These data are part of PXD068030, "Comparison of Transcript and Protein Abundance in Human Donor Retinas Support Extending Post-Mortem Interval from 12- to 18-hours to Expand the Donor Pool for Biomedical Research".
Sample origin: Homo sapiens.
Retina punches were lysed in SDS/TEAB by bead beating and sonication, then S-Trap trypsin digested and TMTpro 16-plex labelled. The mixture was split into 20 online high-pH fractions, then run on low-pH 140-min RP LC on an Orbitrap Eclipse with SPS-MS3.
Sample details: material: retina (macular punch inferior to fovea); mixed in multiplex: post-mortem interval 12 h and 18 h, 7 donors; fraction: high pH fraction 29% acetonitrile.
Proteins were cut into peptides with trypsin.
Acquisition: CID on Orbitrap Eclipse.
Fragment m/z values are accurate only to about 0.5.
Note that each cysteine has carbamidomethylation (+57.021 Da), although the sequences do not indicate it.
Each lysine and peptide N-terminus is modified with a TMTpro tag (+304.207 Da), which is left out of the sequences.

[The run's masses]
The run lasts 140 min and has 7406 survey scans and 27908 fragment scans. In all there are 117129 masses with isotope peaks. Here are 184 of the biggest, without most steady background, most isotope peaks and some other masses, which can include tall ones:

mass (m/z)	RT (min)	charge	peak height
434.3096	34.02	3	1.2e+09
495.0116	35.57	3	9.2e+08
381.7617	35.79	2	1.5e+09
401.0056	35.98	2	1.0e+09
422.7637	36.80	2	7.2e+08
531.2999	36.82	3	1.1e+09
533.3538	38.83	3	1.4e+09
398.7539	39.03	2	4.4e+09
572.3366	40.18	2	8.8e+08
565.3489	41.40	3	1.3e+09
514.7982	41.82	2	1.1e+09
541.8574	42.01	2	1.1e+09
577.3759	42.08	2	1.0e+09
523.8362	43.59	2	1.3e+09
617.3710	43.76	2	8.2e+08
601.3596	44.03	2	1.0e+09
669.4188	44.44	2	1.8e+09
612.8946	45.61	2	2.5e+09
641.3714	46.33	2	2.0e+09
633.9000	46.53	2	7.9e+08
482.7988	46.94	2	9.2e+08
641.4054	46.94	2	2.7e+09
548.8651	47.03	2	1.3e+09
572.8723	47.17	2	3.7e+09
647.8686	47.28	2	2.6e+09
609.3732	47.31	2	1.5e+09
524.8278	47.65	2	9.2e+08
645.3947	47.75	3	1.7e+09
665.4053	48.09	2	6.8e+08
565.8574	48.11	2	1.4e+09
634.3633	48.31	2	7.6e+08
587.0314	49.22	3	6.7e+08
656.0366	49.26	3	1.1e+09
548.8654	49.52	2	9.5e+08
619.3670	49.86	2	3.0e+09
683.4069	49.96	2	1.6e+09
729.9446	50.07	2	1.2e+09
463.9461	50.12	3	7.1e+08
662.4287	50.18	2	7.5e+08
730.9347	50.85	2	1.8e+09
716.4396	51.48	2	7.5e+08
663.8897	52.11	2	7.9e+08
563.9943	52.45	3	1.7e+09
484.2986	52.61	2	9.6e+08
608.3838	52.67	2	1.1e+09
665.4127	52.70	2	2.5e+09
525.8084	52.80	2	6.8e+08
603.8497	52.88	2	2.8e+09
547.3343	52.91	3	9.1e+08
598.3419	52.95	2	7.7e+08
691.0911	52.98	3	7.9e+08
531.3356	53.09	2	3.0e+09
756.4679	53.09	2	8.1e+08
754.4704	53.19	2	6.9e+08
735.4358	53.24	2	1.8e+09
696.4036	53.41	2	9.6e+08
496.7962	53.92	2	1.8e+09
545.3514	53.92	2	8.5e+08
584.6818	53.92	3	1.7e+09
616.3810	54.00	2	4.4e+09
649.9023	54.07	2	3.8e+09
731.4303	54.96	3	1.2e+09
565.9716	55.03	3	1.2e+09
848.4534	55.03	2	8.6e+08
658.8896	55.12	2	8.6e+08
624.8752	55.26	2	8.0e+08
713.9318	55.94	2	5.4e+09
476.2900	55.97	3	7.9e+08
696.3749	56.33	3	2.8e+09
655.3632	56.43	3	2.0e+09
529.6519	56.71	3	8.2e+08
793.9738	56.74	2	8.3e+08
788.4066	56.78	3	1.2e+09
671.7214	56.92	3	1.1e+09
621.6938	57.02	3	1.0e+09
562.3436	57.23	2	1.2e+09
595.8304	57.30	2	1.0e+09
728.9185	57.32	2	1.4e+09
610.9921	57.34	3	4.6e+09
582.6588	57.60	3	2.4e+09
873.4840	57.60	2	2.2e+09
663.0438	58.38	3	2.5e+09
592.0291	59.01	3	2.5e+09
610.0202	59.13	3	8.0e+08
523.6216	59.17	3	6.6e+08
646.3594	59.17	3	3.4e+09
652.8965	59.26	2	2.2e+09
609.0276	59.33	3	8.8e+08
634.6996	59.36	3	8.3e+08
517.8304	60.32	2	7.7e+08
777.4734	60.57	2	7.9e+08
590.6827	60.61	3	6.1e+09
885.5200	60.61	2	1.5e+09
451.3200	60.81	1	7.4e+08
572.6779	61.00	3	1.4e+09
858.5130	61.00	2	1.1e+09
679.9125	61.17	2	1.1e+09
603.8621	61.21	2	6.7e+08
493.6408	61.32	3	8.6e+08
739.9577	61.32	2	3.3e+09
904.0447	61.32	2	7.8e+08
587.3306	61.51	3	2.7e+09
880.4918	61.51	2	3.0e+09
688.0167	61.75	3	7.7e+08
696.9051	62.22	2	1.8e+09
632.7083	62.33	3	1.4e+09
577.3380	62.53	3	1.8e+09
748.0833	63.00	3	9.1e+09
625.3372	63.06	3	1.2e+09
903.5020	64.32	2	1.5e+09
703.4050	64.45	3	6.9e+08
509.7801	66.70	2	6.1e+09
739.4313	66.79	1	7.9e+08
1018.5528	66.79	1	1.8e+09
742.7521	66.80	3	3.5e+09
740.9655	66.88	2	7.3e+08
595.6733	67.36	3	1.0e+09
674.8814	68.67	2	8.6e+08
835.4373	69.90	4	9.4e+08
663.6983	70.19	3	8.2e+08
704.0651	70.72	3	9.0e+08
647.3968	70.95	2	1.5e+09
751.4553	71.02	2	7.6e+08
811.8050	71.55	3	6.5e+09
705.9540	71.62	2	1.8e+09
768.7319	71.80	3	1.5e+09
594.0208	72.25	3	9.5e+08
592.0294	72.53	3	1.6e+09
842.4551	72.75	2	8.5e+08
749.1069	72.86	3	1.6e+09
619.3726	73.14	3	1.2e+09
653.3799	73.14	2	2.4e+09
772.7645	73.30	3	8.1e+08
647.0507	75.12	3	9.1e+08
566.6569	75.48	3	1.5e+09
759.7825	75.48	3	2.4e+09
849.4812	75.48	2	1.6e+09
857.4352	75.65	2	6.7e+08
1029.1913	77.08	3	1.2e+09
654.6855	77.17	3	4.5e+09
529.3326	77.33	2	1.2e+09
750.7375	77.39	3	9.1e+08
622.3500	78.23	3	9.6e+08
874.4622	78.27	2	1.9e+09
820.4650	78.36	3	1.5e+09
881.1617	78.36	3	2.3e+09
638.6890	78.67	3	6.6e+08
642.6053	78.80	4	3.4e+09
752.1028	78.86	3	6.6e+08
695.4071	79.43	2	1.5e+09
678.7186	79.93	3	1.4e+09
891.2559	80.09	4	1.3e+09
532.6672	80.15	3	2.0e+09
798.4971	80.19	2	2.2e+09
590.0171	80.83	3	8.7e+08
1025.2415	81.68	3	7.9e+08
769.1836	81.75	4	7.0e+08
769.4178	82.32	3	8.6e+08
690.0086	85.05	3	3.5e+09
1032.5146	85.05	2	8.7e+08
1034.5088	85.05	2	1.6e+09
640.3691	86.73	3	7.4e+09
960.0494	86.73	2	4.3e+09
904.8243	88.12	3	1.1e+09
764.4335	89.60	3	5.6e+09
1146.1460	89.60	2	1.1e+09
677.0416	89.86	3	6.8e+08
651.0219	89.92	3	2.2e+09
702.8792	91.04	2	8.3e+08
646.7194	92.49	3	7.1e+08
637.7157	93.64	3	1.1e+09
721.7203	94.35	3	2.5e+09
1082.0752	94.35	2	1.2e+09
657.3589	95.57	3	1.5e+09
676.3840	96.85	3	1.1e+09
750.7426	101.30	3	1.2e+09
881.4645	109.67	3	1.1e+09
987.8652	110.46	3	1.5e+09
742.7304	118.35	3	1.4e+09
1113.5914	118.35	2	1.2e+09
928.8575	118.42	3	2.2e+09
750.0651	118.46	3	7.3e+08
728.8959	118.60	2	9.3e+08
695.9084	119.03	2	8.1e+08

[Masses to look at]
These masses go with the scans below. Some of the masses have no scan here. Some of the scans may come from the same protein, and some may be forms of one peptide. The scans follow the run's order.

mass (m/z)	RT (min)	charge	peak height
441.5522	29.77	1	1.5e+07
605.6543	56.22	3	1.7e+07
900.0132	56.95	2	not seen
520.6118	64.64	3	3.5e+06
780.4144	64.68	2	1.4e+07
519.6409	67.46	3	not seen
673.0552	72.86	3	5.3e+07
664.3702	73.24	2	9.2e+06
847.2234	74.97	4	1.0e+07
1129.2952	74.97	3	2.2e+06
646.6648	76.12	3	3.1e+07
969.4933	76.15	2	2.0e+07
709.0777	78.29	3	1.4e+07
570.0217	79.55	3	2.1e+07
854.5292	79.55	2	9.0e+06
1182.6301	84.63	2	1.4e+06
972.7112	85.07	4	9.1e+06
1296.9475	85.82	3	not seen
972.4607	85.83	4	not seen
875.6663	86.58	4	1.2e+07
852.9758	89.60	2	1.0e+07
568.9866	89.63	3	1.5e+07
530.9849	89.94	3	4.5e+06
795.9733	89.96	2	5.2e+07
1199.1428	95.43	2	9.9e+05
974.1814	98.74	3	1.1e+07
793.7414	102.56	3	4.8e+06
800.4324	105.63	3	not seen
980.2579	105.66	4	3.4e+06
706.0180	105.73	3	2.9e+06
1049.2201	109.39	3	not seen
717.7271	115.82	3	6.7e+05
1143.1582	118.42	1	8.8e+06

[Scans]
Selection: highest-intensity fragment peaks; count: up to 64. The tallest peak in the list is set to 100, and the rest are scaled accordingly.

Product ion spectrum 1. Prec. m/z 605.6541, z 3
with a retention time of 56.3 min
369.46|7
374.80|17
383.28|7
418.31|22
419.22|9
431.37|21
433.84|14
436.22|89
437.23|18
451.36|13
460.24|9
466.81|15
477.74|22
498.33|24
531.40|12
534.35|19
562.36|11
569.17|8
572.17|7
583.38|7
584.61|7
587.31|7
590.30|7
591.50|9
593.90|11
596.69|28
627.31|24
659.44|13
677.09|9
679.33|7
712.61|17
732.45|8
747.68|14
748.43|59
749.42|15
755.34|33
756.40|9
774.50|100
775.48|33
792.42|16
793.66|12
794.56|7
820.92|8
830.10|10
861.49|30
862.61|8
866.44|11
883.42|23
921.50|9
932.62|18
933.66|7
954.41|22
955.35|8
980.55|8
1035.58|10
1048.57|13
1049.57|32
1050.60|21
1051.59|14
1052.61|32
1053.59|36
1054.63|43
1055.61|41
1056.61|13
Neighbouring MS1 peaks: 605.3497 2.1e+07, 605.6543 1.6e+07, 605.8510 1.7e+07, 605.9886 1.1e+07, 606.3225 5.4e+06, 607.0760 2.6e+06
Annotated peaks:
- y(3) +AHR, 383.28
- y(4) +D, 498.33
- y(5) +E, 627.31
- y(6) +Q, 755.34
- y(7) +Q, 883.42
- y(8) +A, 954.41
- y(8)++, 477.74
- b(1) +L, 418.31
- b(3) +SG, 562.36
- b(4) +W, 748.43
- b(5) +L, 861.49
- b(6) +A, 932.62
- b(9)++ +QQE, 659.44
- b(12)++ +DAH, 820.92
- b(6)++ or y(12)+++, 466.81
- a(3) or y(9)++, 534.35
- b(4) 13C, 749.42
- y(6) 13C, 756.40
- b(5) 13C, 862.61
- b(6) 13C, 933.66
- y(8) 13C, 955.35
Interpretation: LSGWLAQQEDAHR
Probability: 99%

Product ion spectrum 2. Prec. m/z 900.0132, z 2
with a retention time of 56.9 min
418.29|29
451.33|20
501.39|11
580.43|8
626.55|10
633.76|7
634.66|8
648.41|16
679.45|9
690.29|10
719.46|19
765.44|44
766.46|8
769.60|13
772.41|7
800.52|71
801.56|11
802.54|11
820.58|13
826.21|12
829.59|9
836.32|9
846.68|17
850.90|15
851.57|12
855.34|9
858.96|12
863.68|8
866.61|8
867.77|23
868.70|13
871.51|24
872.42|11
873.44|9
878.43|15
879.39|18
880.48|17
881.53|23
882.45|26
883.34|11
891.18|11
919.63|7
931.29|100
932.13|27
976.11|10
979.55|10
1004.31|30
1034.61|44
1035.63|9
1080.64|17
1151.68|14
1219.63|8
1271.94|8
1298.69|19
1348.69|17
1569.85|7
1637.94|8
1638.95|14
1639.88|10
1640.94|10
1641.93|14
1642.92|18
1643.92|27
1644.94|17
Annotated peaks:
- y(1) +K, 451.33
- y(2) +E, 580.43
- y(4) +GQ, 765.44
- y(5) +D, 880.48
- y(6) +V, 979.55
- y(7) +T, 1080.64
- y(8) +A, 1151.68
- y(9) +F, 1298.69
- b(2) +PV, 501.39
- b(3) +F, 648.41
- b(4) +A, 719.46
- b(5) +T, 820.58
- b(6) +V, 919.63
- b(7) +D, 1034.61
- b(9) +GQ, 1219.63
- b(10) +E, 1348.69
- p-H2O++, 891.18
- y(4) 13C, 766.46
- b(7) 13C, 1035.63
Interpretation: PVFATVDGQEK
Probability: 99%

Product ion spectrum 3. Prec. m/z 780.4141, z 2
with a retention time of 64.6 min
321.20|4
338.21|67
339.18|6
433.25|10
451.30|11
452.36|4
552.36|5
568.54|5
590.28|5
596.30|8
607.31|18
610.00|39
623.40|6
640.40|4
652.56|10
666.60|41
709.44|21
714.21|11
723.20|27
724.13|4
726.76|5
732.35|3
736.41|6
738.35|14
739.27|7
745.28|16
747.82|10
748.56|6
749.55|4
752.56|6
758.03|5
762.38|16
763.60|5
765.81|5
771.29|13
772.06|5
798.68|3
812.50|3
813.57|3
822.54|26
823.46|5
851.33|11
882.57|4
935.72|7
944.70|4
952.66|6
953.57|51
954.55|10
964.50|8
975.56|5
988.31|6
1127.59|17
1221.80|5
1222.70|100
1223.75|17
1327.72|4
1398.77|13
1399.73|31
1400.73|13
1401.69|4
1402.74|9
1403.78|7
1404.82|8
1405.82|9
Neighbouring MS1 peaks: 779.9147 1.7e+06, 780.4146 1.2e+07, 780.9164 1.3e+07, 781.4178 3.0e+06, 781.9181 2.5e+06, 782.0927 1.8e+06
Annotated peaks:
- y(2) +YR, 338.21
- y(5) +PGD, 607.31
- y(6) +M, 738.35
- y(7) +L, 851.33
- y(8) +L, 964.50
- y(9) +Y, 1127.59
- b(1) +Q, 433.25
- b(2) +Y, 596.30
- b(3) +L, 709.44
- b(4) +L, 822.54
- b(5) +M, 953.57
- b(8) +PGD, 1222.70
- y(2)-NH3, 321.20
- y(5)-NH3, 590.28
- p-H2O++, 771.29
- y(6) 13C, 739.27
- b(4) 13C, 823.46
- b(5) 13C, 954.55
- b(8) 13C, 1223.75
Interpretation: QYLLMPGDYR
Probability: 99%

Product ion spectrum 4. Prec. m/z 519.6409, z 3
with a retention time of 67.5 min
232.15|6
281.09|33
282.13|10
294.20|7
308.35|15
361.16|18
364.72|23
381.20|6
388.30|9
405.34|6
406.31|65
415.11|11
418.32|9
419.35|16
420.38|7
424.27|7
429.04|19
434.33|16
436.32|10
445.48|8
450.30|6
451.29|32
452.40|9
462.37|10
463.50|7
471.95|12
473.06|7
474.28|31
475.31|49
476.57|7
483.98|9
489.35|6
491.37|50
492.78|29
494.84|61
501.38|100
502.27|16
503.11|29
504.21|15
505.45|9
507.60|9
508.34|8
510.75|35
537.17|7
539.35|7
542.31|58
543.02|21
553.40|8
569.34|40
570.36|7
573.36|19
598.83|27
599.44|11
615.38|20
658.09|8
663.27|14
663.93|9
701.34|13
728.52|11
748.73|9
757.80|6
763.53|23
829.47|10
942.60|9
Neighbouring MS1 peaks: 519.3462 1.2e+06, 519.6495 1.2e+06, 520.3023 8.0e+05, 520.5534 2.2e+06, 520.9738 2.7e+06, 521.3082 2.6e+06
Annotated peaks:
- y(2) +GR, 232.15
- y(3) +E, 361.16
- y(4) +L, 474.28
- y(5) +V, 573.36
- y(6) +Q, 701.34
- y(7) +Q, 829.47
- y(7)++, 415.11
- y(8) +L, 942.60
- y(8)++, 471.95
- b(1) +N, 419.35
- b(3) +PV, 615.38
- b(4) +L, 728.52
- b(5)++ +Q, 429.04
- b(6)++ +Q, 492.78
- b(7)++ +V, 542.31
- b(8)++ +L, 598.83
- b(6)-H2O++, 483.98
Interpretation: NPVLQQVLEGR
Probability: 99%

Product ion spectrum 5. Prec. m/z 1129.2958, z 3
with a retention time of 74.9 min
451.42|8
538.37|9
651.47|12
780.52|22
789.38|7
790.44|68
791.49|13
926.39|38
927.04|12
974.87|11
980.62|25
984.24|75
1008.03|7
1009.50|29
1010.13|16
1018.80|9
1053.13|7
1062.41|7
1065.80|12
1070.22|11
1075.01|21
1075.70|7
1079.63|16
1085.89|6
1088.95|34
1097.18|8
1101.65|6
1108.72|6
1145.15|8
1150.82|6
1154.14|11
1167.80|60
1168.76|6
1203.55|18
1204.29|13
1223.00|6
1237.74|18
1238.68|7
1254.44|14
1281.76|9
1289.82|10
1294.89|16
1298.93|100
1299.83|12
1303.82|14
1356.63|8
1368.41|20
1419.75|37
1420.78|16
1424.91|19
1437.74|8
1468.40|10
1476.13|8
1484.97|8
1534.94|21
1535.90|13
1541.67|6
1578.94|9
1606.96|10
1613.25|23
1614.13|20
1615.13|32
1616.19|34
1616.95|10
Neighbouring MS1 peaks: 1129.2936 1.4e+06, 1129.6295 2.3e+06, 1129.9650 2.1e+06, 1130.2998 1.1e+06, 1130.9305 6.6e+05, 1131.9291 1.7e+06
Annotated peaks:
- y(1) +K, 451.42
- y(2) +S, 538.37
- y(3) +L, 651.47
- y(4) +E, 780.52
- y(6) +TV, 980.62
- y(7) +V, 1079.63
- y(8) +A, 1150.82
- y(9) +S, 1237.74
- y(11) +SI, 1437.74
- y(12) +P, 1534.94
- y(13)++ +K, 984.24
- y(15)++ +GD, 1070.22
- y(19)++, 1298.93
- y(20)++ +D, 1356.63
- y(22)++ +QE, 1484.97
- b(4), 790.44
- b(10), 1419.75
- b(11)++ +K, 926.39
- b(13)++ +PS, 1018.80
- b(14)++ +I, 1075.01
- b(16)++ +SA, 1154.14
- b(17)++ +V, 1203.55
- b(18)++ +T, 1254.44
- b(19)++ +V, 1303.82
- b(20)++ +E, 1368.41
- b(21)++ +L, 1424.91
- b(22)++ +S, 1468.40
- y(19)-H2O++, 1289.82
- b(16)-H2O++, 1145.15
- b(19)-H2O++, 1294.89
- b(4) 13C, 791.49
- y(9) 13C, 1238.68
- y(12) 13C, 1535.90
Interpretation: IQEDPSLCGDKPSISAVTVELSK
Probability: 99%

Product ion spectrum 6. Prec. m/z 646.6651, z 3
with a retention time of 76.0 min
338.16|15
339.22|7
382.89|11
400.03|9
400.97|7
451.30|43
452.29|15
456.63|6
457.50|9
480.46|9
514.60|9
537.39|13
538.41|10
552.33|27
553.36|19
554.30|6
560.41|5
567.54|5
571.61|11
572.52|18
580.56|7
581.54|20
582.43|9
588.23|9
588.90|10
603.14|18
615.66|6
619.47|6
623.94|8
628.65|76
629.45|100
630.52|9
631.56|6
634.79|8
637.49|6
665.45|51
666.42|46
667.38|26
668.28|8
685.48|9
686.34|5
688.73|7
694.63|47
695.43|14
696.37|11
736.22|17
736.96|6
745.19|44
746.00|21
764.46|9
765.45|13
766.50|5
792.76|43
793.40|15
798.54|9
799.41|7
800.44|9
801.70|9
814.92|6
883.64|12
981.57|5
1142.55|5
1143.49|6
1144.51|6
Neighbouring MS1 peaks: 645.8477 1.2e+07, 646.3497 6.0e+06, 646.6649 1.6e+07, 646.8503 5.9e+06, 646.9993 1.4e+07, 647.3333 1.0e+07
Annotated peaks:
- y(2) +YR, 338.16
- y(3) +I, 451.30
- y(4) +T, 552.33
- y(5) +I, 665.45
- y(12)++, 736.22
- b(4), 798.54
- b(6)++ +CD, 537.39
- b(8)++ +SI, 637.49
- b(7)-H2O, 1142.55
- b(8)-H2O++, 628.65
- y(3) 13C, 452.29
Interpretation: YCGLCDSIITIYR
Probability: 99%

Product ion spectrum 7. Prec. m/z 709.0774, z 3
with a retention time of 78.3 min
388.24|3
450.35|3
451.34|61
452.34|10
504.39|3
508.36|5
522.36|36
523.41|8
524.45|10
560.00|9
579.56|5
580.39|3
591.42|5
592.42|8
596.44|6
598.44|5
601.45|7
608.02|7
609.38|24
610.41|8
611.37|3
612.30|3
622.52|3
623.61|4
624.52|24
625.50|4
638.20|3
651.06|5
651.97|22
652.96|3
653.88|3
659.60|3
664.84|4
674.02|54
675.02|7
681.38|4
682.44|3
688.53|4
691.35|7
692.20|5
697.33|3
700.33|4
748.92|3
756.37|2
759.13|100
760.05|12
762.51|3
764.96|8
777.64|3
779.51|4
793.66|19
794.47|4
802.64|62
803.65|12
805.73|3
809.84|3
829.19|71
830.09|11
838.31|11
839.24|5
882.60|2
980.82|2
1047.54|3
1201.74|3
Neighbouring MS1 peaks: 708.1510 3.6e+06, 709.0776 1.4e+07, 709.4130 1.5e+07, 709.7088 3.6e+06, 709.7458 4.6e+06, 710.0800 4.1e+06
Annotated peaks:
- y(1) +K, 451.34
- y(2) +A, 522.36
- y(3) +S, 609.38
- y(5) +AV, 779.51
- y(9)++, 596.44
- b(6), 1047.54
- b(6)++, 524.45
- b(7)++ +A, 560.00
- b(8)++ +E, 624.52
- b(9)++ +V, 674.02
- b(11)++ +AV, 759.13
- b(12)++ +S, 802.64
- b(13)++ +A, 838.31
- y(3)-H2O, 591.42
- y(3)-NH3, 592.42
- y(5)-NH3, 762.51
- b(12)-H2O++, 793.66
- b(13)-H2O++, 829.19
- y(1) 13C, 452.34
- y(2) 13C, 523.41
- y(3) 13C, 610.41
Interpretation: MLQEQLAEVAVSAK
Probability: 99%

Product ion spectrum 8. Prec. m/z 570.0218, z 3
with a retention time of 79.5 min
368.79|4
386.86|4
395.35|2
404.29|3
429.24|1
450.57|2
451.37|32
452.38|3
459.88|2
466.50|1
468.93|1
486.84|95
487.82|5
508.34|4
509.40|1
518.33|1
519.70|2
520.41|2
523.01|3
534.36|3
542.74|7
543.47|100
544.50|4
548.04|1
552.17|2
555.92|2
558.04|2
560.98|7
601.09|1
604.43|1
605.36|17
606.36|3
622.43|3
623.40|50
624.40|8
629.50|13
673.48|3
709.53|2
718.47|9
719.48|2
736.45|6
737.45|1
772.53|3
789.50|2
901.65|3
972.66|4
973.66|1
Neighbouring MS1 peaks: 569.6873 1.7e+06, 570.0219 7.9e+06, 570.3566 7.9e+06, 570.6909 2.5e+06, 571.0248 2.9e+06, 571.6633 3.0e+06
Annotated peaks:
- y(1) +K, 451.37
- y(3) +AT, 623.40
- y(4) +I, 736.45
- y(4)++, 368.79
- y(5)++ +A, 404.29
- b(6), 901.65
- b(7) +A, 972.66
- b(7)++, 486.84
- b(8)++ +I, 543.47
- y(3)-H2O, 605.36
- y(4)-H2O, 718.47
- y(1) 13C, 452.38
- y(3)-H2O 13C, 606.36
- y(3) 13C, 624.40
- y(4)-H2O 13C, 719.48
- y(4) 13C, 737.45
- b(7) 13C, 973.66
Interpretation: EPVLSAAIATK
Probability: 99%

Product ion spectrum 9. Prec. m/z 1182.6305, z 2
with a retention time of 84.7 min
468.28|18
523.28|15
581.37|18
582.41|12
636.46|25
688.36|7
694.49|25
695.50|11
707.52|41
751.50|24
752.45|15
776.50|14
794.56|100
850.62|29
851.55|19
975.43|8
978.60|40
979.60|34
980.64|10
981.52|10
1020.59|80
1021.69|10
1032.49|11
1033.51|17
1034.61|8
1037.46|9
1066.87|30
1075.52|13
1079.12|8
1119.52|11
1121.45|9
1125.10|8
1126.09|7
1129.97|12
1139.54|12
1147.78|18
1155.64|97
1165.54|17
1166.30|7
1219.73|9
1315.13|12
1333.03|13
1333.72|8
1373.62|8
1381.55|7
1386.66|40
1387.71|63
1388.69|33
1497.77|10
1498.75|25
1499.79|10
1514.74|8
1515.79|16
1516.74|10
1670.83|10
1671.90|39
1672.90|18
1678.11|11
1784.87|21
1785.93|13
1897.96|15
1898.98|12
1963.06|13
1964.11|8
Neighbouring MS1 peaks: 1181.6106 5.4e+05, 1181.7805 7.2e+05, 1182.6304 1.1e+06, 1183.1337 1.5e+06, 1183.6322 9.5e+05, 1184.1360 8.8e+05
Annotated peaks:
- y(6), 688.36
- y(9) +SAE, 975.43
- y(10) +G, 1032.49
- y(13) +PAW, 1386.66
- y(14) +Q, 1514.74
- y(16) +GV, 1670.83
- b(1) +Y, 468.28
- b(2) +L, 581.37
- b(3) +L, 694.49
- b(4) +G, 751.50
- b(5) +V, 850.62
- b(6) +Q, 978.60
- b(7) +P, 1075.52
- y(12)-H2O++, 636.46
- y(14)-NH3, 1497.77
- b(3) 13C, 695.50
- b(4) 13C, 752.45
- b(5) 13C, 851.55
Interpretation: YLLGVQPAWGSAEAVDIDR
Probability: 99%

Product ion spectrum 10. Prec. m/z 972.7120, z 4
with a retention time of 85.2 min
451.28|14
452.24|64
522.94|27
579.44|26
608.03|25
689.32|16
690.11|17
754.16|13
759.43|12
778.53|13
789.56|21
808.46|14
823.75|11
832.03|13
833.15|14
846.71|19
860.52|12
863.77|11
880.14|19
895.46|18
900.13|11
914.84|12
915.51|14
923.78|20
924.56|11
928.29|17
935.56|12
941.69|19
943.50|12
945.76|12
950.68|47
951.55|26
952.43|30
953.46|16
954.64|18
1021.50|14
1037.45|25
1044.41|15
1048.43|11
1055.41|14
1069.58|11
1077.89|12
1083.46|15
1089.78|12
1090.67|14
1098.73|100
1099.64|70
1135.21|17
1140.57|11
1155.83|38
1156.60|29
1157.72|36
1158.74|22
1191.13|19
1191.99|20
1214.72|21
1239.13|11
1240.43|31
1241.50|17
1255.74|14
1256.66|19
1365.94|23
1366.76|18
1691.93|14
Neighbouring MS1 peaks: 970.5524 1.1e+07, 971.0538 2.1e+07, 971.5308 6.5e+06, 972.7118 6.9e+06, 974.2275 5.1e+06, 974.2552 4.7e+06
Annotated peaks:
- y(22)++, 1155.83
- y(23)++ +A, 1191.13
- y(24)++ +E, 1255.74
- y(26)++ +GY, 1365.94
- b(1) +F, 452.24
- b(4) +PPL, 759.43
- b(10), 1157.72
- b(11) +G, 1214.72
- b(24)-H2O++, 1256.66
- b(10) 13C, 1158.74
Interpretation: FPPLGGGGGIGYEAN(deam)PGVPPATMSGSMMGSDMRTER with an M+1 precursor
Probability: 70%
Alternative assignments: something unlisted 30%

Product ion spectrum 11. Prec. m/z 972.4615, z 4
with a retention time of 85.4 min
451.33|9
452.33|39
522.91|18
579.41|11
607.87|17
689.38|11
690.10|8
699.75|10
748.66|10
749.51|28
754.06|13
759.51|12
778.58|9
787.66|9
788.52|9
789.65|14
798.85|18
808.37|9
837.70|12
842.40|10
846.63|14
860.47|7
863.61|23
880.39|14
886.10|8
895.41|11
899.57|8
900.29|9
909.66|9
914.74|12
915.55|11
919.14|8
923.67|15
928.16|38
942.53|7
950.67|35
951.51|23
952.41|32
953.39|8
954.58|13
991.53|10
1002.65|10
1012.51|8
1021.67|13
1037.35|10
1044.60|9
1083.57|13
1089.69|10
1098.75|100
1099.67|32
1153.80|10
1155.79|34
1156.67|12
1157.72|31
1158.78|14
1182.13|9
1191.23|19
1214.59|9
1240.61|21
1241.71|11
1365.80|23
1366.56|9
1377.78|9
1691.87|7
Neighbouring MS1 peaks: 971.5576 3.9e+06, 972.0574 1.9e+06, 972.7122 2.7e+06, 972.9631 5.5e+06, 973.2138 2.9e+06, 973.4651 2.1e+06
Annotated peaks:
- y(6), 808.37
- y(7) +S, 895.41
- y(8) +G, 952.41
- y(9) +M, 1083.57
- y(21)++, 1098.75
- y(22)++ +N, 1155.79
- y(23)++ +A, 1191.23
- y(26)++ +GYE, 1365.80
- b(1) +F, 452.33
- b(4) +PPL, 759.51
- b(9), 1044.60
- b(10) +I, 1157.72
- b(12) +GY, 1377.78
- b(15) +EAN, 1691.87
- y(21)-H2O++, 1089.69
- y(27)-H2O+++, 942.53
- y(10)++ or b(11)++, 607.87
- y(17)++ or b(17)++, 923.67
- y(19)-H2O++ or b(19)-H2O++, 1012.51
- y(19)++ or b(19)++, 1021.67
- y(10) or b(11), 1214.59
- y(8) 13C, 953.39
- b(10) 13C, 1158.78
Interpretation: FPPLGGGGGIGYEANPGVPPATMSGSMMGSDMR(cit)TER
Probability: 35%
Alternative assignments: something unlisted 65%

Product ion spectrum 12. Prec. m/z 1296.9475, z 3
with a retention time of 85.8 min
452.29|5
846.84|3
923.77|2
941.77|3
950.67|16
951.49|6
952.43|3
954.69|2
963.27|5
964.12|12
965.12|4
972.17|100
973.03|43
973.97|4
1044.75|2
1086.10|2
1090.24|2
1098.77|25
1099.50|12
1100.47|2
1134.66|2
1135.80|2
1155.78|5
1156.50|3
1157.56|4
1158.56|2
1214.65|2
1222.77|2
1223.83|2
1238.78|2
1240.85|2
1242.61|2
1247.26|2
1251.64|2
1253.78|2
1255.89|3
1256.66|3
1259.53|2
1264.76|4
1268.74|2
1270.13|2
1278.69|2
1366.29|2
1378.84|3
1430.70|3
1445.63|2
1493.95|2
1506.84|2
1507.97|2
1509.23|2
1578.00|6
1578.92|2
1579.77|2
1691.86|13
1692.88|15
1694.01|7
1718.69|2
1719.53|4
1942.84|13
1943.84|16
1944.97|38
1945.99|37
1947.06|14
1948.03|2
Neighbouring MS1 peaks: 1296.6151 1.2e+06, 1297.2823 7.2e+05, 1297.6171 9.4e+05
Annotated peaks:
- y(22)++, 1155.78
- b(1) +F, 452.29
- b(10), 1157.56
- b(13) +GYE, 1506.84
- b(15) +AN(deam), 1692.88
- b(10) 13C, 1158.56
- b(13) 13C, 1507.97
- b(15) 13C, 1694.01
Interpretation: FPPLGGGGGIGYEAN(deam)PGVPPATMSGSMMGSDMRTER with an M+2 precursor
Probability: 85%
Alternative assignments: something unlisted 15%

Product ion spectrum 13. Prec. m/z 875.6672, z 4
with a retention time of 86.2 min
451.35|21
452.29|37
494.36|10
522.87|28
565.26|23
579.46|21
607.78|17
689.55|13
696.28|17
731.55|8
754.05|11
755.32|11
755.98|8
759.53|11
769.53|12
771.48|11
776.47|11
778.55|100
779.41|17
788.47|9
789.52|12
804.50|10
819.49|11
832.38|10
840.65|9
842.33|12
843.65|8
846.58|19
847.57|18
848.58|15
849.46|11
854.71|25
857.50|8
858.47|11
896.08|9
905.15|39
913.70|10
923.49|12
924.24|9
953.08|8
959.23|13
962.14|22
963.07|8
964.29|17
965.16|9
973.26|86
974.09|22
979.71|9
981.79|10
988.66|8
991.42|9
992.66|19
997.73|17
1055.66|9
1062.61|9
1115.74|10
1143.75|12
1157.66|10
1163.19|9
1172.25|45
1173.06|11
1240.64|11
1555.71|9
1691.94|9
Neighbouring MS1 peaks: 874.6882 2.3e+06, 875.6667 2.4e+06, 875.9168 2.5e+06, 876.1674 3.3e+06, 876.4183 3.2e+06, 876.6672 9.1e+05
Annotated peaks:
- y(5), 565.26
- y(6) +M, 696.28
- y(15), 1555.71
- y(15)++, 778.55
- y(18)++ +PGV, 905.15
- y(19)++ +N, 962.14
- y(20)++ +A, 997.73
- y(22)++ +YE, 1143.75
- y(23)++ +G, 1172.25
- b(1) +F, 452.29
- b(4) +PPL, 759.53
- b(10), 1157.66
- b(15), 1691.94
- b(17)++ +PG, 923.49
- b(18)++ +V, 973.26
- a(5), 788.47
Interpretation: FPPLGGGGGIGYEANPGVPPATMSGSMMGSDMR
Probability: 90%

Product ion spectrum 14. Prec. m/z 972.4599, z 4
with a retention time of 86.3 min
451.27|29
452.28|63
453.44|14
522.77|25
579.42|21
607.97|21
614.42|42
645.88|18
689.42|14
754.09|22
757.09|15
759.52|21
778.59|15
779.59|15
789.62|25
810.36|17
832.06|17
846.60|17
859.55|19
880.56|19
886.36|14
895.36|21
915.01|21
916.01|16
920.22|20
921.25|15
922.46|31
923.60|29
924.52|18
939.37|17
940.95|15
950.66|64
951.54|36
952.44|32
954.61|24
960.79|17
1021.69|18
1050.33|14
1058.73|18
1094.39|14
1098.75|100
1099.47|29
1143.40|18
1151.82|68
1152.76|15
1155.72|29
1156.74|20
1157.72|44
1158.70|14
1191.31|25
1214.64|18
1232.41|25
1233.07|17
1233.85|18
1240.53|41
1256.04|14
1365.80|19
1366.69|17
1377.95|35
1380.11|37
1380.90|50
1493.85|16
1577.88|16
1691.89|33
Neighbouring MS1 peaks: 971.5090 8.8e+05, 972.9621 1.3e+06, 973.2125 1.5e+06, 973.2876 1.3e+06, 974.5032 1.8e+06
Annotated peaks:
- y(7), 895.36
- y(8) +G, 952.44
- y(20)++, 1050.33
- y(21)++ +P, 1098.75
- y(22)++ +N, 1155.72
- y(23)++ +A, 1191.31
- y(26)++ +GYE, 1365.80
- b(1) +F, 452.28
- b(4) +PPL, 759.52
- b(10), 1157.72
- b(12) +GY, 1377.95
- b(13)++ +E, 754.09
- b(14) +A, 1577.88
- b(15) +N, 1691.89
- b(15)++, 846.60
- y(10)++ or b(11)++, 607.97
- b(19)++ or y(19)++, 1021.69
- b(11) or y(10), 1214.64
- y(24)++ or b(24)-H2O++, 1256.04
- b(1) 13C, 453.44
- b(10) 13C, 1158.70
Interpretation: FPPLGGGGGIGYEANPGVPPATMSGSMMGSDMR(cit)TER
Probability: 25%
Alternative assignments: something unlisted 75%

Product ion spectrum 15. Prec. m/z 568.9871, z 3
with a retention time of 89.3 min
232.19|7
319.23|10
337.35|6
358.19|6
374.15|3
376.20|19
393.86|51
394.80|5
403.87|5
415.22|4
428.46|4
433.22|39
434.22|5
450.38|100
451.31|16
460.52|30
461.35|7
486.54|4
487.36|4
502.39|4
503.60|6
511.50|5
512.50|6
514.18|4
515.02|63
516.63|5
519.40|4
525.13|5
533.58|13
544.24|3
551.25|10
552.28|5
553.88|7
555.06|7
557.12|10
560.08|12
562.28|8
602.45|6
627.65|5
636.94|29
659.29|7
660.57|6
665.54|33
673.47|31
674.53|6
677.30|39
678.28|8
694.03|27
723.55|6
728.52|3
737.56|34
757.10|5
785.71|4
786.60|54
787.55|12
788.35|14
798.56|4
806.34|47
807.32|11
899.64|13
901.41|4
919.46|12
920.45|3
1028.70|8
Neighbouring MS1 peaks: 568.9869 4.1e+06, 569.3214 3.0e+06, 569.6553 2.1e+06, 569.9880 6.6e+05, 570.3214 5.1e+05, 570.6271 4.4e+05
Annotated peaks:
- y(2) +GR, 232.19
- y(3) +S, 319.23
- y(4) +G, 376.20
- y(5) +G, 433.22
- y(6) +E, 562.28
- y(7) +D, 677.30
- y(8) +E, 806.34
- y(8)++, 403.87
- y(9) +L, 919.46
- y(9)++, 460.52
- b(3) +LLA, 602.45
- b(4) +A, 673.47
- b(5) +L, 786.60
- b(5)++, 393.86
- b(6) +L, 899.64
- b(6)++, 450.38
- b(7) +E, 1028.70
- b(7)++, 515.02
- b(9)++ +DE, 636.94
- b(10)++ +G, 665.54
- b(11)++ +G, 694.03
- b(12)++ +S, 737.56
- y(4)-H2O, 358.19
- y(5)-H2O, 415.22
- y(6)-H2O, 544.24
- y(7)-H2O, 659.29
- y(8)-H2O, 788.35
- y(9)-H2O, 901.41
- y(5) 13C, 434.22
- b(4) 13C, 674.53
- y(7) 13C, 678.28
- b(5) 13C, 787.55
- y(8) 13C, 807.32
- y(9) 13C, 920.45
Interpretation: LLAALLEDEGGSGR
Probability: 99%

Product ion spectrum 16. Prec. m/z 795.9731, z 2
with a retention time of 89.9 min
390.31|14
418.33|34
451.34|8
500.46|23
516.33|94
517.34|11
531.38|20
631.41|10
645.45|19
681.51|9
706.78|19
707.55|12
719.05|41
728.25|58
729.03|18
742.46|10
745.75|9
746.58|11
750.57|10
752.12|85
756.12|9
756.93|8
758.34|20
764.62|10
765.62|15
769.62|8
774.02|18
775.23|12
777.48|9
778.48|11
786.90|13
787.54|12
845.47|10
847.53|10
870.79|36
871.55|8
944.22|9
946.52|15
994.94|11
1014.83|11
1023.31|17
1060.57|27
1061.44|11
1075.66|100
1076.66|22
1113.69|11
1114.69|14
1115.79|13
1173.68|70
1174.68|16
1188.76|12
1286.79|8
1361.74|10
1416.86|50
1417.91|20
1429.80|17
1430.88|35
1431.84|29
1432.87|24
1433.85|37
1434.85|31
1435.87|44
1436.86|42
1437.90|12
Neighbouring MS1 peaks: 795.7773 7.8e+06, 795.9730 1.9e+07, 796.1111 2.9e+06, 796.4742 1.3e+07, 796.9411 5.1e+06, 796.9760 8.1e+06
Annotated peaks:
- y(4), 516.33
- y(5) +D, 631.41
- y(7) +TL, 845.47
- y(8) +T, 946.52
- y(9) +N, 1060.57
- y(10) +L, 1173.68
- b(1) +I, 418.33
- b(2) +L, 531.38
- b(3) +N, 645.45
- b(4) +T, 746.58
- b(5) +T, 847.53
- b(7) +LD, 1075.66
- b(8) +L, 1188.76
- b(10) +LD, 1416.86
- a(1), 390.31
- p-H2O++, 786.90
- y(4) 13C, 517.34
- y(9) 13C, 1061.44
- b(7) 13C, 1076.66
- y(10) 13C, 1174.68
- b(10) 13C, 1417.91
Interpretation: ILNTTLDLLDR
Probability: 99%

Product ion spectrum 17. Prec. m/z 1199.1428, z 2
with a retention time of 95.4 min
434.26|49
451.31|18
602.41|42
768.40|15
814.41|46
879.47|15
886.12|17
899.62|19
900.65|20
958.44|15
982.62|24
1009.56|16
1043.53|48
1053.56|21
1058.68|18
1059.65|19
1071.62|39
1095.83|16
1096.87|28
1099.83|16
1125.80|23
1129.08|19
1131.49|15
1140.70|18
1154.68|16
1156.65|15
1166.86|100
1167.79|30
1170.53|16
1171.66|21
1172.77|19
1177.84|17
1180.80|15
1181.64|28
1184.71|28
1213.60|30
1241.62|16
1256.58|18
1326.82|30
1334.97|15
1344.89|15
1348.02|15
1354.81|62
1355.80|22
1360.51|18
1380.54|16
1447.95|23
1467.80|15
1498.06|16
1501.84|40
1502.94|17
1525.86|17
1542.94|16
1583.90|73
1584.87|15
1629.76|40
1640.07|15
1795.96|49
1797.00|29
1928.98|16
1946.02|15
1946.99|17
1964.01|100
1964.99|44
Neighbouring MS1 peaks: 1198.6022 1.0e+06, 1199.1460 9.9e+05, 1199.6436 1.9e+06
Annotated peaks:
- y(7), 768.40
- y(9) +FQ, 1043.53
- y(10) +L, 1156.65
- y(11) +G, 1213.60
- y(12) +L, 1326.82
- y(15) +SGL, 1583.90
- y(17) +PD, 1795.96
- y(19) +PA, 1964.01
- y(19)++, 982.62
- b(1) +E, 434.26
- b(3) +PA, 602.41
- b(5) +PD, 814.41
- b(7) +SG, 958.44
- b(8) +L, 1071.62
- b(9) +L, 1184.71
- b(10) +G, 1241.62
- b(11) +L, 1354.81
- b(12) +F, 1501.84
- b(13) +Q, 1629.76
- b(16) +GQN, 1928.98
- y(4)-H2O, 451.31
- y(8)-NH3, 879.47
- y(19)-H2O, 1946.02
- b(8)-H2O, 1053.56
- b(11) 13C, 1355.80
- b(12) 13C, 1502.94
- y(15) 13C, 1584.87
- y(19) 13C, 1964.99
Interpretation: EPAPDSGLLGLFQGQNSLLH
Probability: 99%

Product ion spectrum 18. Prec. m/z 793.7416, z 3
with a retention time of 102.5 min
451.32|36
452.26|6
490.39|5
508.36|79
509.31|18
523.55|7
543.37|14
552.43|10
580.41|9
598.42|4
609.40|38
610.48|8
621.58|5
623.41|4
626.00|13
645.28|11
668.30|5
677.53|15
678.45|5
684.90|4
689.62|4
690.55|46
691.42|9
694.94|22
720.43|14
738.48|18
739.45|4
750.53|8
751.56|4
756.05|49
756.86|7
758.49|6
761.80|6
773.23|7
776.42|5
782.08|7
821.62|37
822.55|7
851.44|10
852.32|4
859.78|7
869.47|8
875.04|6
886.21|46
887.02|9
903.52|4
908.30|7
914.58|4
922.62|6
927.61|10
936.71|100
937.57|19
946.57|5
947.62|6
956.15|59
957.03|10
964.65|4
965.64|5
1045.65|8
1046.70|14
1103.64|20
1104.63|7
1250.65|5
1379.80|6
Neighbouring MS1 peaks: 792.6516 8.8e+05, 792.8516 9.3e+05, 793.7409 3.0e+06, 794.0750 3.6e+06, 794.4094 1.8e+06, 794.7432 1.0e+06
Annotated peaks:
- y(1) +K, 451.32
- y(2) +G, 508.36
- y(3) +T, 609.40
- y(4) +E, 738.48
- y(5) +M, 869.47
- b(4), 677.53
- b(6) +PE, 903.52
- b(8) +SI, 1103.64
- b(8)++, 552.43
- b(9) +F, 1250.65
- b(9)++, 626.00
- b(10) +E, 1379.80
- b(10)++, 690.55
- b(11)++ +M, 756.05
- b(12)++ +M, 821.62
- b(13)++ +E, 886.21
- b(14)++ +T, 936.71
- y(2)-H2O, 490.39
- y(4)-H2O, 720.43
- b(8)-H2O++, 543.37
- b(14)-H2O++, 927.61
- b(15)-H2O++, 956.15
- y(5)-H2O or y(12)++, 851.44
- y(1) 13C, 452.26
- y(2) 13C, 509.31
- y(3) 13C, 610.48
- b(4) 13C, 678.45
- y(4) 13C, 739.45
- b(8) 13C, 1104.63
Interpretation: GSLDPESIFEMMETGK
Probability: 99%

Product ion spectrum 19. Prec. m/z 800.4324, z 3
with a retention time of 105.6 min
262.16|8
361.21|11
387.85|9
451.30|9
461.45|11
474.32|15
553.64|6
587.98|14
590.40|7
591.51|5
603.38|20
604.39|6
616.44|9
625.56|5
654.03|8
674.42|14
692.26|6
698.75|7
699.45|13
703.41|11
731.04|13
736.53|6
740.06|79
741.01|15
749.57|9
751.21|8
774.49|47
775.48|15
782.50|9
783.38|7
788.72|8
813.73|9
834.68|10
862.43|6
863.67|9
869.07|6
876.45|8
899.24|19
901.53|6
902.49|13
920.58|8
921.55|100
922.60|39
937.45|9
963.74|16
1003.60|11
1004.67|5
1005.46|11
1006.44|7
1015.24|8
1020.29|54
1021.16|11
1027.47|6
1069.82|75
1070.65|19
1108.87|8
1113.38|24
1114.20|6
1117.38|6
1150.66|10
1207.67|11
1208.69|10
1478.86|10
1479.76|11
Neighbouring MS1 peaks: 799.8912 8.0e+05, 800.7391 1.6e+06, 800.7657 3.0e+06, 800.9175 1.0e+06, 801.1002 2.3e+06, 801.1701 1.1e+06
Annotated peaks:
- y(2) +SR, 262.16
- y(3) +V, 361.21
- y(4) +I, 474.32
- y(5) +E, 603.38
- y(6) +A, 674.42
- y(8) +DL, 902.49
- y(9) +T, 1003.60
- y(10) +F, 1150.66
- y(11) +G, 1207.67
- y(14) +PSS, 1478.86
- y(14)++, 740.06
- y(15)++ +F, 813.73
- b(3) +ADV, 590.40
- b(4) +L, 703.41
- b(5) +A, 774.49
- b(5)++, 387.85
- b(6) +F, 921.55
- b(6)++, 461.45
- b(10)++, 625.56
- b(11)++ +F, 698.75
- b(12)++ +T, 749.57
- b(14)++ +DL, 863.67
- b(15)++ +A, 899.24
- b(16)++ +E, 963.74
- b(17)++ +I, 1020.29
- b(18)++ +V, 1069.82
- b(19)++ +S, 1113.38
- y(14)-H2O++, 731.04
- b(10)-H2O++, 616.44
- b(12)-H2O, 1479.76
- b(5) 13C, 775.48
- b(6) 13C, 922.60
- y(9) 13C, 1004.67
- y(11) 13C, 1208.69
Interpretation: ADVLAFPSSGFTDLAEIVSR
Probability: 99%

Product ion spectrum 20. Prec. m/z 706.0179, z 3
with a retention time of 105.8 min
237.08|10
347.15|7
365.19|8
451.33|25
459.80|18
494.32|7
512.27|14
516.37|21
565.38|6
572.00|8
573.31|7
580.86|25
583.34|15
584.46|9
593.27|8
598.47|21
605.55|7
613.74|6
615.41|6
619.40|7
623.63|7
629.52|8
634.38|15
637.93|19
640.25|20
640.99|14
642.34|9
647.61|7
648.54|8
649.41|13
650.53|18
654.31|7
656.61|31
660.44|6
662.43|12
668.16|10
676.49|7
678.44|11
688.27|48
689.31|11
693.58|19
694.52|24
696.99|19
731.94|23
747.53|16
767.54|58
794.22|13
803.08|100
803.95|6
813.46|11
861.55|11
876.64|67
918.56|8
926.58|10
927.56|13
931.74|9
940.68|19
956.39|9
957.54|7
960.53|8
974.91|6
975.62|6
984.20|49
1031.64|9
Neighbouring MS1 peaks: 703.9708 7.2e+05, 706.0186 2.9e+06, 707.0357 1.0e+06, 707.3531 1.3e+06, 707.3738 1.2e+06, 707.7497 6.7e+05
Annotated peaks:
- y(2) +SM, 237.08
- y(3) +Q, 365.19
- y(4) +F, 512.27
- y(5) +A, 583.34
- y(6) +A, 654.31
- y(9) +NMG, 956.39
- b(3) +ETV, 634.38
- b(4) +I, 747.53
- b(5) +N, 861.55
- b(6) +G, 918.56
- b(7) +L, 1031.64
- b(8)++ +E, 580.86
- b(9)++ +N, 637.93
- b(11)++ +MG, 731.94
- b(12)++ +A, 767.54
- b(13)++ +A, 803.08
- b(14)++ +F, 876.64
- b(15)++ +Q, 940.68
- b(16)++ +S, 984.20
- y(3)-H2O, 347.15
- y(4)-H2O, 494.32
- y(5)-H2O, 565.38
- b(8)-H2O++, 572.00
- b(15)-H2O++, 931.74
- y(9) 13C, 957.54
Interpretation: ETVINGLENMGAAFQSM
Probability: 90%

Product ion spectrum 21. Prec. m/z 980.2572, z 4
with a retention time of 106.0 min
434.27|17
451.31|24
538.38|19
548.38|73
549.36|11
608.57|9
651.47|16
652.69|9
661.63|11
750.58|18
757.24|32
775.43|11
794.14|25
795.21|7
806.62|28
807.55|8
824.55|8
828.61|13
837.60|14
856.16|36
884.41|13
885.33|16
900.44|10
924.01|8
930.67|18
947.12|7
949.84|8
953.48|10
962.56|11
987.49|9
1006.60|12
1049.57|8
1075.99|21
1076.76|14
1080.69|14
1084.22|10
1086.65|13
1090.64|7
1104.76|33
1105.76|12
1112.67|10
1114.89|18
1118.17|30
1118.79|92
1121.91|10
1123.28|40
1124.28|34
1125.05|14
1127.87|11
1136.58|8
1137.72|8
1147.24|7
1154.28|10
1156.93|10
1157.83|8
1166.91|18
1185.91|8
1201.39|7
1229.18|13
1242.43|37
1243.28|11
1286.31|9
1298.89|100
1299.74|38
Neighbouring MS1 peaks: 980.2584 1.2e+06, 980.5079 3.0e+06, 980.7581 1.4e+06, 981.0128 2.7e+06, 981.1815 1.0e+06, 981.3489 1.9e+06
Annotated peaks:
- y(1) +K, 451.31
- y(2) +S, 538.38
- y(3) +L, 651.47
- y(11)++, 750.58
- y(12)++ +S, 794.14
- y(13)++ +S, 837.60
- y(14)++ +W, 930.67
- y(16)++ +YQ, 1075.99
- y(17)++ +G, 1104.76
- y(18)++ +V, 1154.28
- b(1) +E, 434.27
- b(5), 824.55
- b(6) +Y, 987.49
- b(13)++, 856.16
- b(17)++, 1123.28
- b(18)++ +S, 1166.91
Interpretation: EPPPVYPDLAEVVGYQWSSPSEATESFLSK
Probability: 99%

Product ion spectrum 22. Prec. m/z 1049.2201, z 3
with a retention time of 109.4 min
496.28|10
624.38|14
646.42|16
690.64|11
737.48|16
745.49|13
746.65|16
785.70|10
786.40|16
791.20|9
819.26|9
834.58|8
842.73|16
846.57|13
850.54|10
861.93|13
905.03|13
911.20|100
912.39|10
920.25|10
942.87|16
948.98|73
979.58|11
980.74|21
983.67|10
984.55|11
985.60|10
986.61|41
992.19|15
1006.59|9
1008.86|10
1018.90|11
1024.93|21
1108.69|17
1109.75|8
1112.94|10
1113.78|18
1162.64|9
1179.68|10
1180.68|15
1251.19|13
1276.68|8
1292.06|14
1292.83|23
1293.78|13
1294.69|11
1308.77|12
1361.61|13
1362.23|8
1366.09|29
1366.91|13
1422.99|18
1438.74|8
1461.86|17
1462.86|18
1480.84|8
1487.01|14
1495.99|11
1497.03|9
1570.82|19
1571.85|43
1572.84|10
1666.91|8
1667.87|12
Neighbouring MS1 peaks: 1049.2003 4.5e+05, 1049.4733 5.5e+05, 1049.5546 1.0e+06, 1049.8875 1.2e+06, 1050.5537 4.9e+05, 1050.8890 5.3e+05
Annotated peaks:
- y(4), 496.28
- y(5) +Q, 624.38
- y(6) +L, 737.48
- y(7) +L, 850.54
- y(8) +E, 979.58
- y(9) +E, 1108.69
- y(10) +A, 1179.68
- y(11) +E, 1308.77
- y(14) +TQE, 1666.91
- y(17)++ +LSV, 983.67
- b(3) +LLD, 646.42
- b(4) +V, 745.49
- b(5) +T, 846.57
- b(6) +C, 1006.59
- b(8) +SS, 1180.68
- b(12)++, 791.20
- b(9)-NH3, 1276.68
- b(11)-H2O, 1461.86
- b(8)-H2O or y(10)-NH3, 1162.64
- y(9) 13C, 1109.75
Interpretation: LLDVTCSSLSVTQEEAEELLQALHR
Probability: 99%

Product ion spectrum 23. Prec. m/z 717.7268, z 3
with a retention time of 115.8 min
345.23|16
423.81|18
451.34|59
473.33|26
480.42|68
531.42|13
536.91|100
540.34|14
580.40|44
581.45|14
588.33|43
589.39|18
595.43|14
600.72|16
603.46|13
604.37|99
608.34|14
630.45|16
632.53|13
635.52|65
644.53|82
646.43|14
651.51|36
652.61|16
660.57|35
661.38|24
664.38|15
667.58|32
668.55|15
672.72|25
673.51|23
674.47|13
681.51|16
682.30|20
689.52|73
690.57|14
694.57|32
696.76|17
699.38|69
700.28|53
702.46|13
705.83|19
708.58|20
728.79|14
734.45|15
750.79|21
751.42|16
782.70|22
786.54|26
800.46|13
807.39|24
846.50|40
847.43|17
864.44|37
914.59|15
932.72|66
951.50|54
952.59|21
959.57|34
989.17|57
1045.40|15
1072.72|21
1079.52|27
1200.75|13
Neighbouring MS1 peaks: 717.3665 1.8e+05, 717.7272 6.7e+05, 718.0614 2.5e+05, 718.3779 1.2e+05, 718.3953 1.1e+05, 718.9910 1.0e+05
Annotated peaks:
- y(3) +GLR, 345.23
- y(4) +Q, 473.33
- y(5) +D, 588.33
- y(7) +FE, 864.44
- y(8) +S, 951.50
- y(9) +Q, 1079.52
- y(9)++, 540.34
- b(3) +EGI, 604.37
- b(5) +LE, 846.50
- b(6) +L, 959.57
- b(7) +L, 1072.72
- b(8) +Q, 1200.75
- b(9)++ +S, 644.53
- b(11)++ +FE, 782.70
- b(14)++ +DQG, 932.72
- b(15)++ +L, 989.17
- y(9)-H2O++, 531.42
- b(9)-H2O++, 635.52
- y(6)-H2O or b(4)-H2O, 699.38
- y(5) 13C, 589.39
- y(8) 13C, 952.59
Interpretation: EGILELLQSFEDQGLR
Probability: 99%

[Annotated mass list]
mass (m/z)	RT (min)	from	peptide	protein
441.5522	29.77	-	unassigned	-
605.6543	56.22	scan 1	LSGWLAQQEDAHR	PNPLA6
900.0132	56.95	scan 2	PVFATVDGQEK	PMPCA
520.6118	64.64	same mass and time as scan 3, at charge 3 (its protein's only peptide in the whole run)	QYLLMPGDYR	CRYGD (rests on one peptide)
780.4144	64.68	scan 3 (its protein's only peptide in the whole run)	QYLLMPGDYR	CRYGD (rests on one peptide)
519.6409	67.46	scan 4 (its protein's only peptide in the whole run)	NPVLQQVLEGR	GSDME (rests on one peptide)
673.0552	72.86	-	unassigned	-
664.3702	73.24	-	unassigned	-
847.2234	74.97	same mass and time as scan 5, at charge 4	IQEDPSLCGDKPSISAVTVELSK	COMMD9
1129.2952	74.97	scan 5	IQEDPSLCGDKPSISAVTVELSK	COMMD9
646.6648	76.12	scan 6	YCGLCDSIITIYR	MTCH2
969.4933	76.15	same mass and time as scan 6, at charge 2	YCGLCDSIITIYR	MTCH2
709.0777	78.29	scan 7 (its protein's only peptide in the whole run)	MLQEQLAEVAVSAK	COL9A2 (rests on one peptide)
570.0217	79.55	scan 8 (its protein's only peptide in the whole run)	EPVLSAAIATK	CHKB (rests on one peptide)
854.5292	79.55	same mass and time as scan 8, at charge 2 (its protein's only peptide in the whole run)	EPVLSAAIATK	CHKB (rests on one peptide)
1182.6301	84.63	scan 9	YLLGVQPAWGSAEAVDIDR	PMPCA
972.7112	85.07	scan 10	FPPLGGGGGIGYEAN(deam)PGVPPATMSGSMMGSDMRTER with an M+1 precursor (uncertain)	SFPQ, if the peptide is right
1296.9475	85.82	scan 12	FPPLGGGGGIGYEAN(deam)PGVPPATMSGSMMGSDMRTER with an M+2 precursor	SFPQ
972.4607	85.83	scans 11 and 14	FPPLGGGGGIGYEANPGVPPATMSGSMMGSDMR(cit)TER (only a guess)	SFPQ, if the peptide is right
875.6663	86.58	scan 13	FPPLGGGGGIGYEANPGVPPATMSGSMMGSDMR	SFPQ
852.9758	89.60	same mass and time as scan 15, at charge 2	LLAALLEDEGGSGR	TLN1
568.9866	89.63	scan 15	LLAALLEDEGGSGR	TLN1
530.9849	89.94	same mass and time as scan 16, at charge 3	ILNTTLDLLDR	ISOC2
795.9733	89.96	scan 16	ILNTTLDLLDR	ISOC2
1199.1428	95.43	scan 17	EPAPDSGLLGLFQGQNSLLH	ISOC2
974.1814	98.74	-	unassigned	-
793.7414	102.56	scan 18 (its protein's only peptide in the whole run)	GSLDPESIFEMMETGK	EXOSC7 (rests on one peptide)
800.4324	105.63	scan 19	ADVLAFPSSGFTDLAEIVSR	PNPLA6
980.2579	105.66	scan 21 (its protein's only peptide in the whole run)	EPPPVYPDLAEVVGYQWSSPSEATESFLSK	NUDT19 (rests on one peptide)
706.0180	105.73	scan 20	ETVINGLENMGAAFQSM	PTGR2
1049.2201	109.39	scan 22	LLDVTCSSLSVTQEEAEELLQALHR	COMMD9
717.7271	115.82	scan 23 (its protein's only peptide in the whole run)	EGILELLQSFEDQGLR	ZNFX1 (rests on one peptide)
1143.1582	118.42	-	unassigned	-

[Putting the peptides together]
- Scans 1 and 19: 2 peptides of Patatin-like phospholipase domain-containing protein 6 (PNPLA6, Q8IY17). These scans cover residues 838-850 and 1281-1300 of its 1375 residues.
- Scans 2 and 9: 2 peptides of Mitochondrial-processing peptidase subunit alpha (PMPCA, Q10713). These scans cover residues 54-64 and 270-288 of its 525 residues.
- Scans 5 and 22: 2 peptides of COMM domain-containing protein 9 (COMMD9, Q9P000). These scans cover residues 42-66 and 153-175 of its 198 residues.
- Scans 12 and 13: 2 peptides of Splicing factor, proline- and glutamine-rich (SFPQ, P23246). These scans cover residues 631-666 of its 707 residues. Scans 10, 11 and 14 may belong here too.
- Scans 16 and 17: 2 peptides of Isochorismatase domain-containing protein 2 (ISOC2, Q96AB3). These scans cover residues 115-125 and 186-205 of its 205 residues.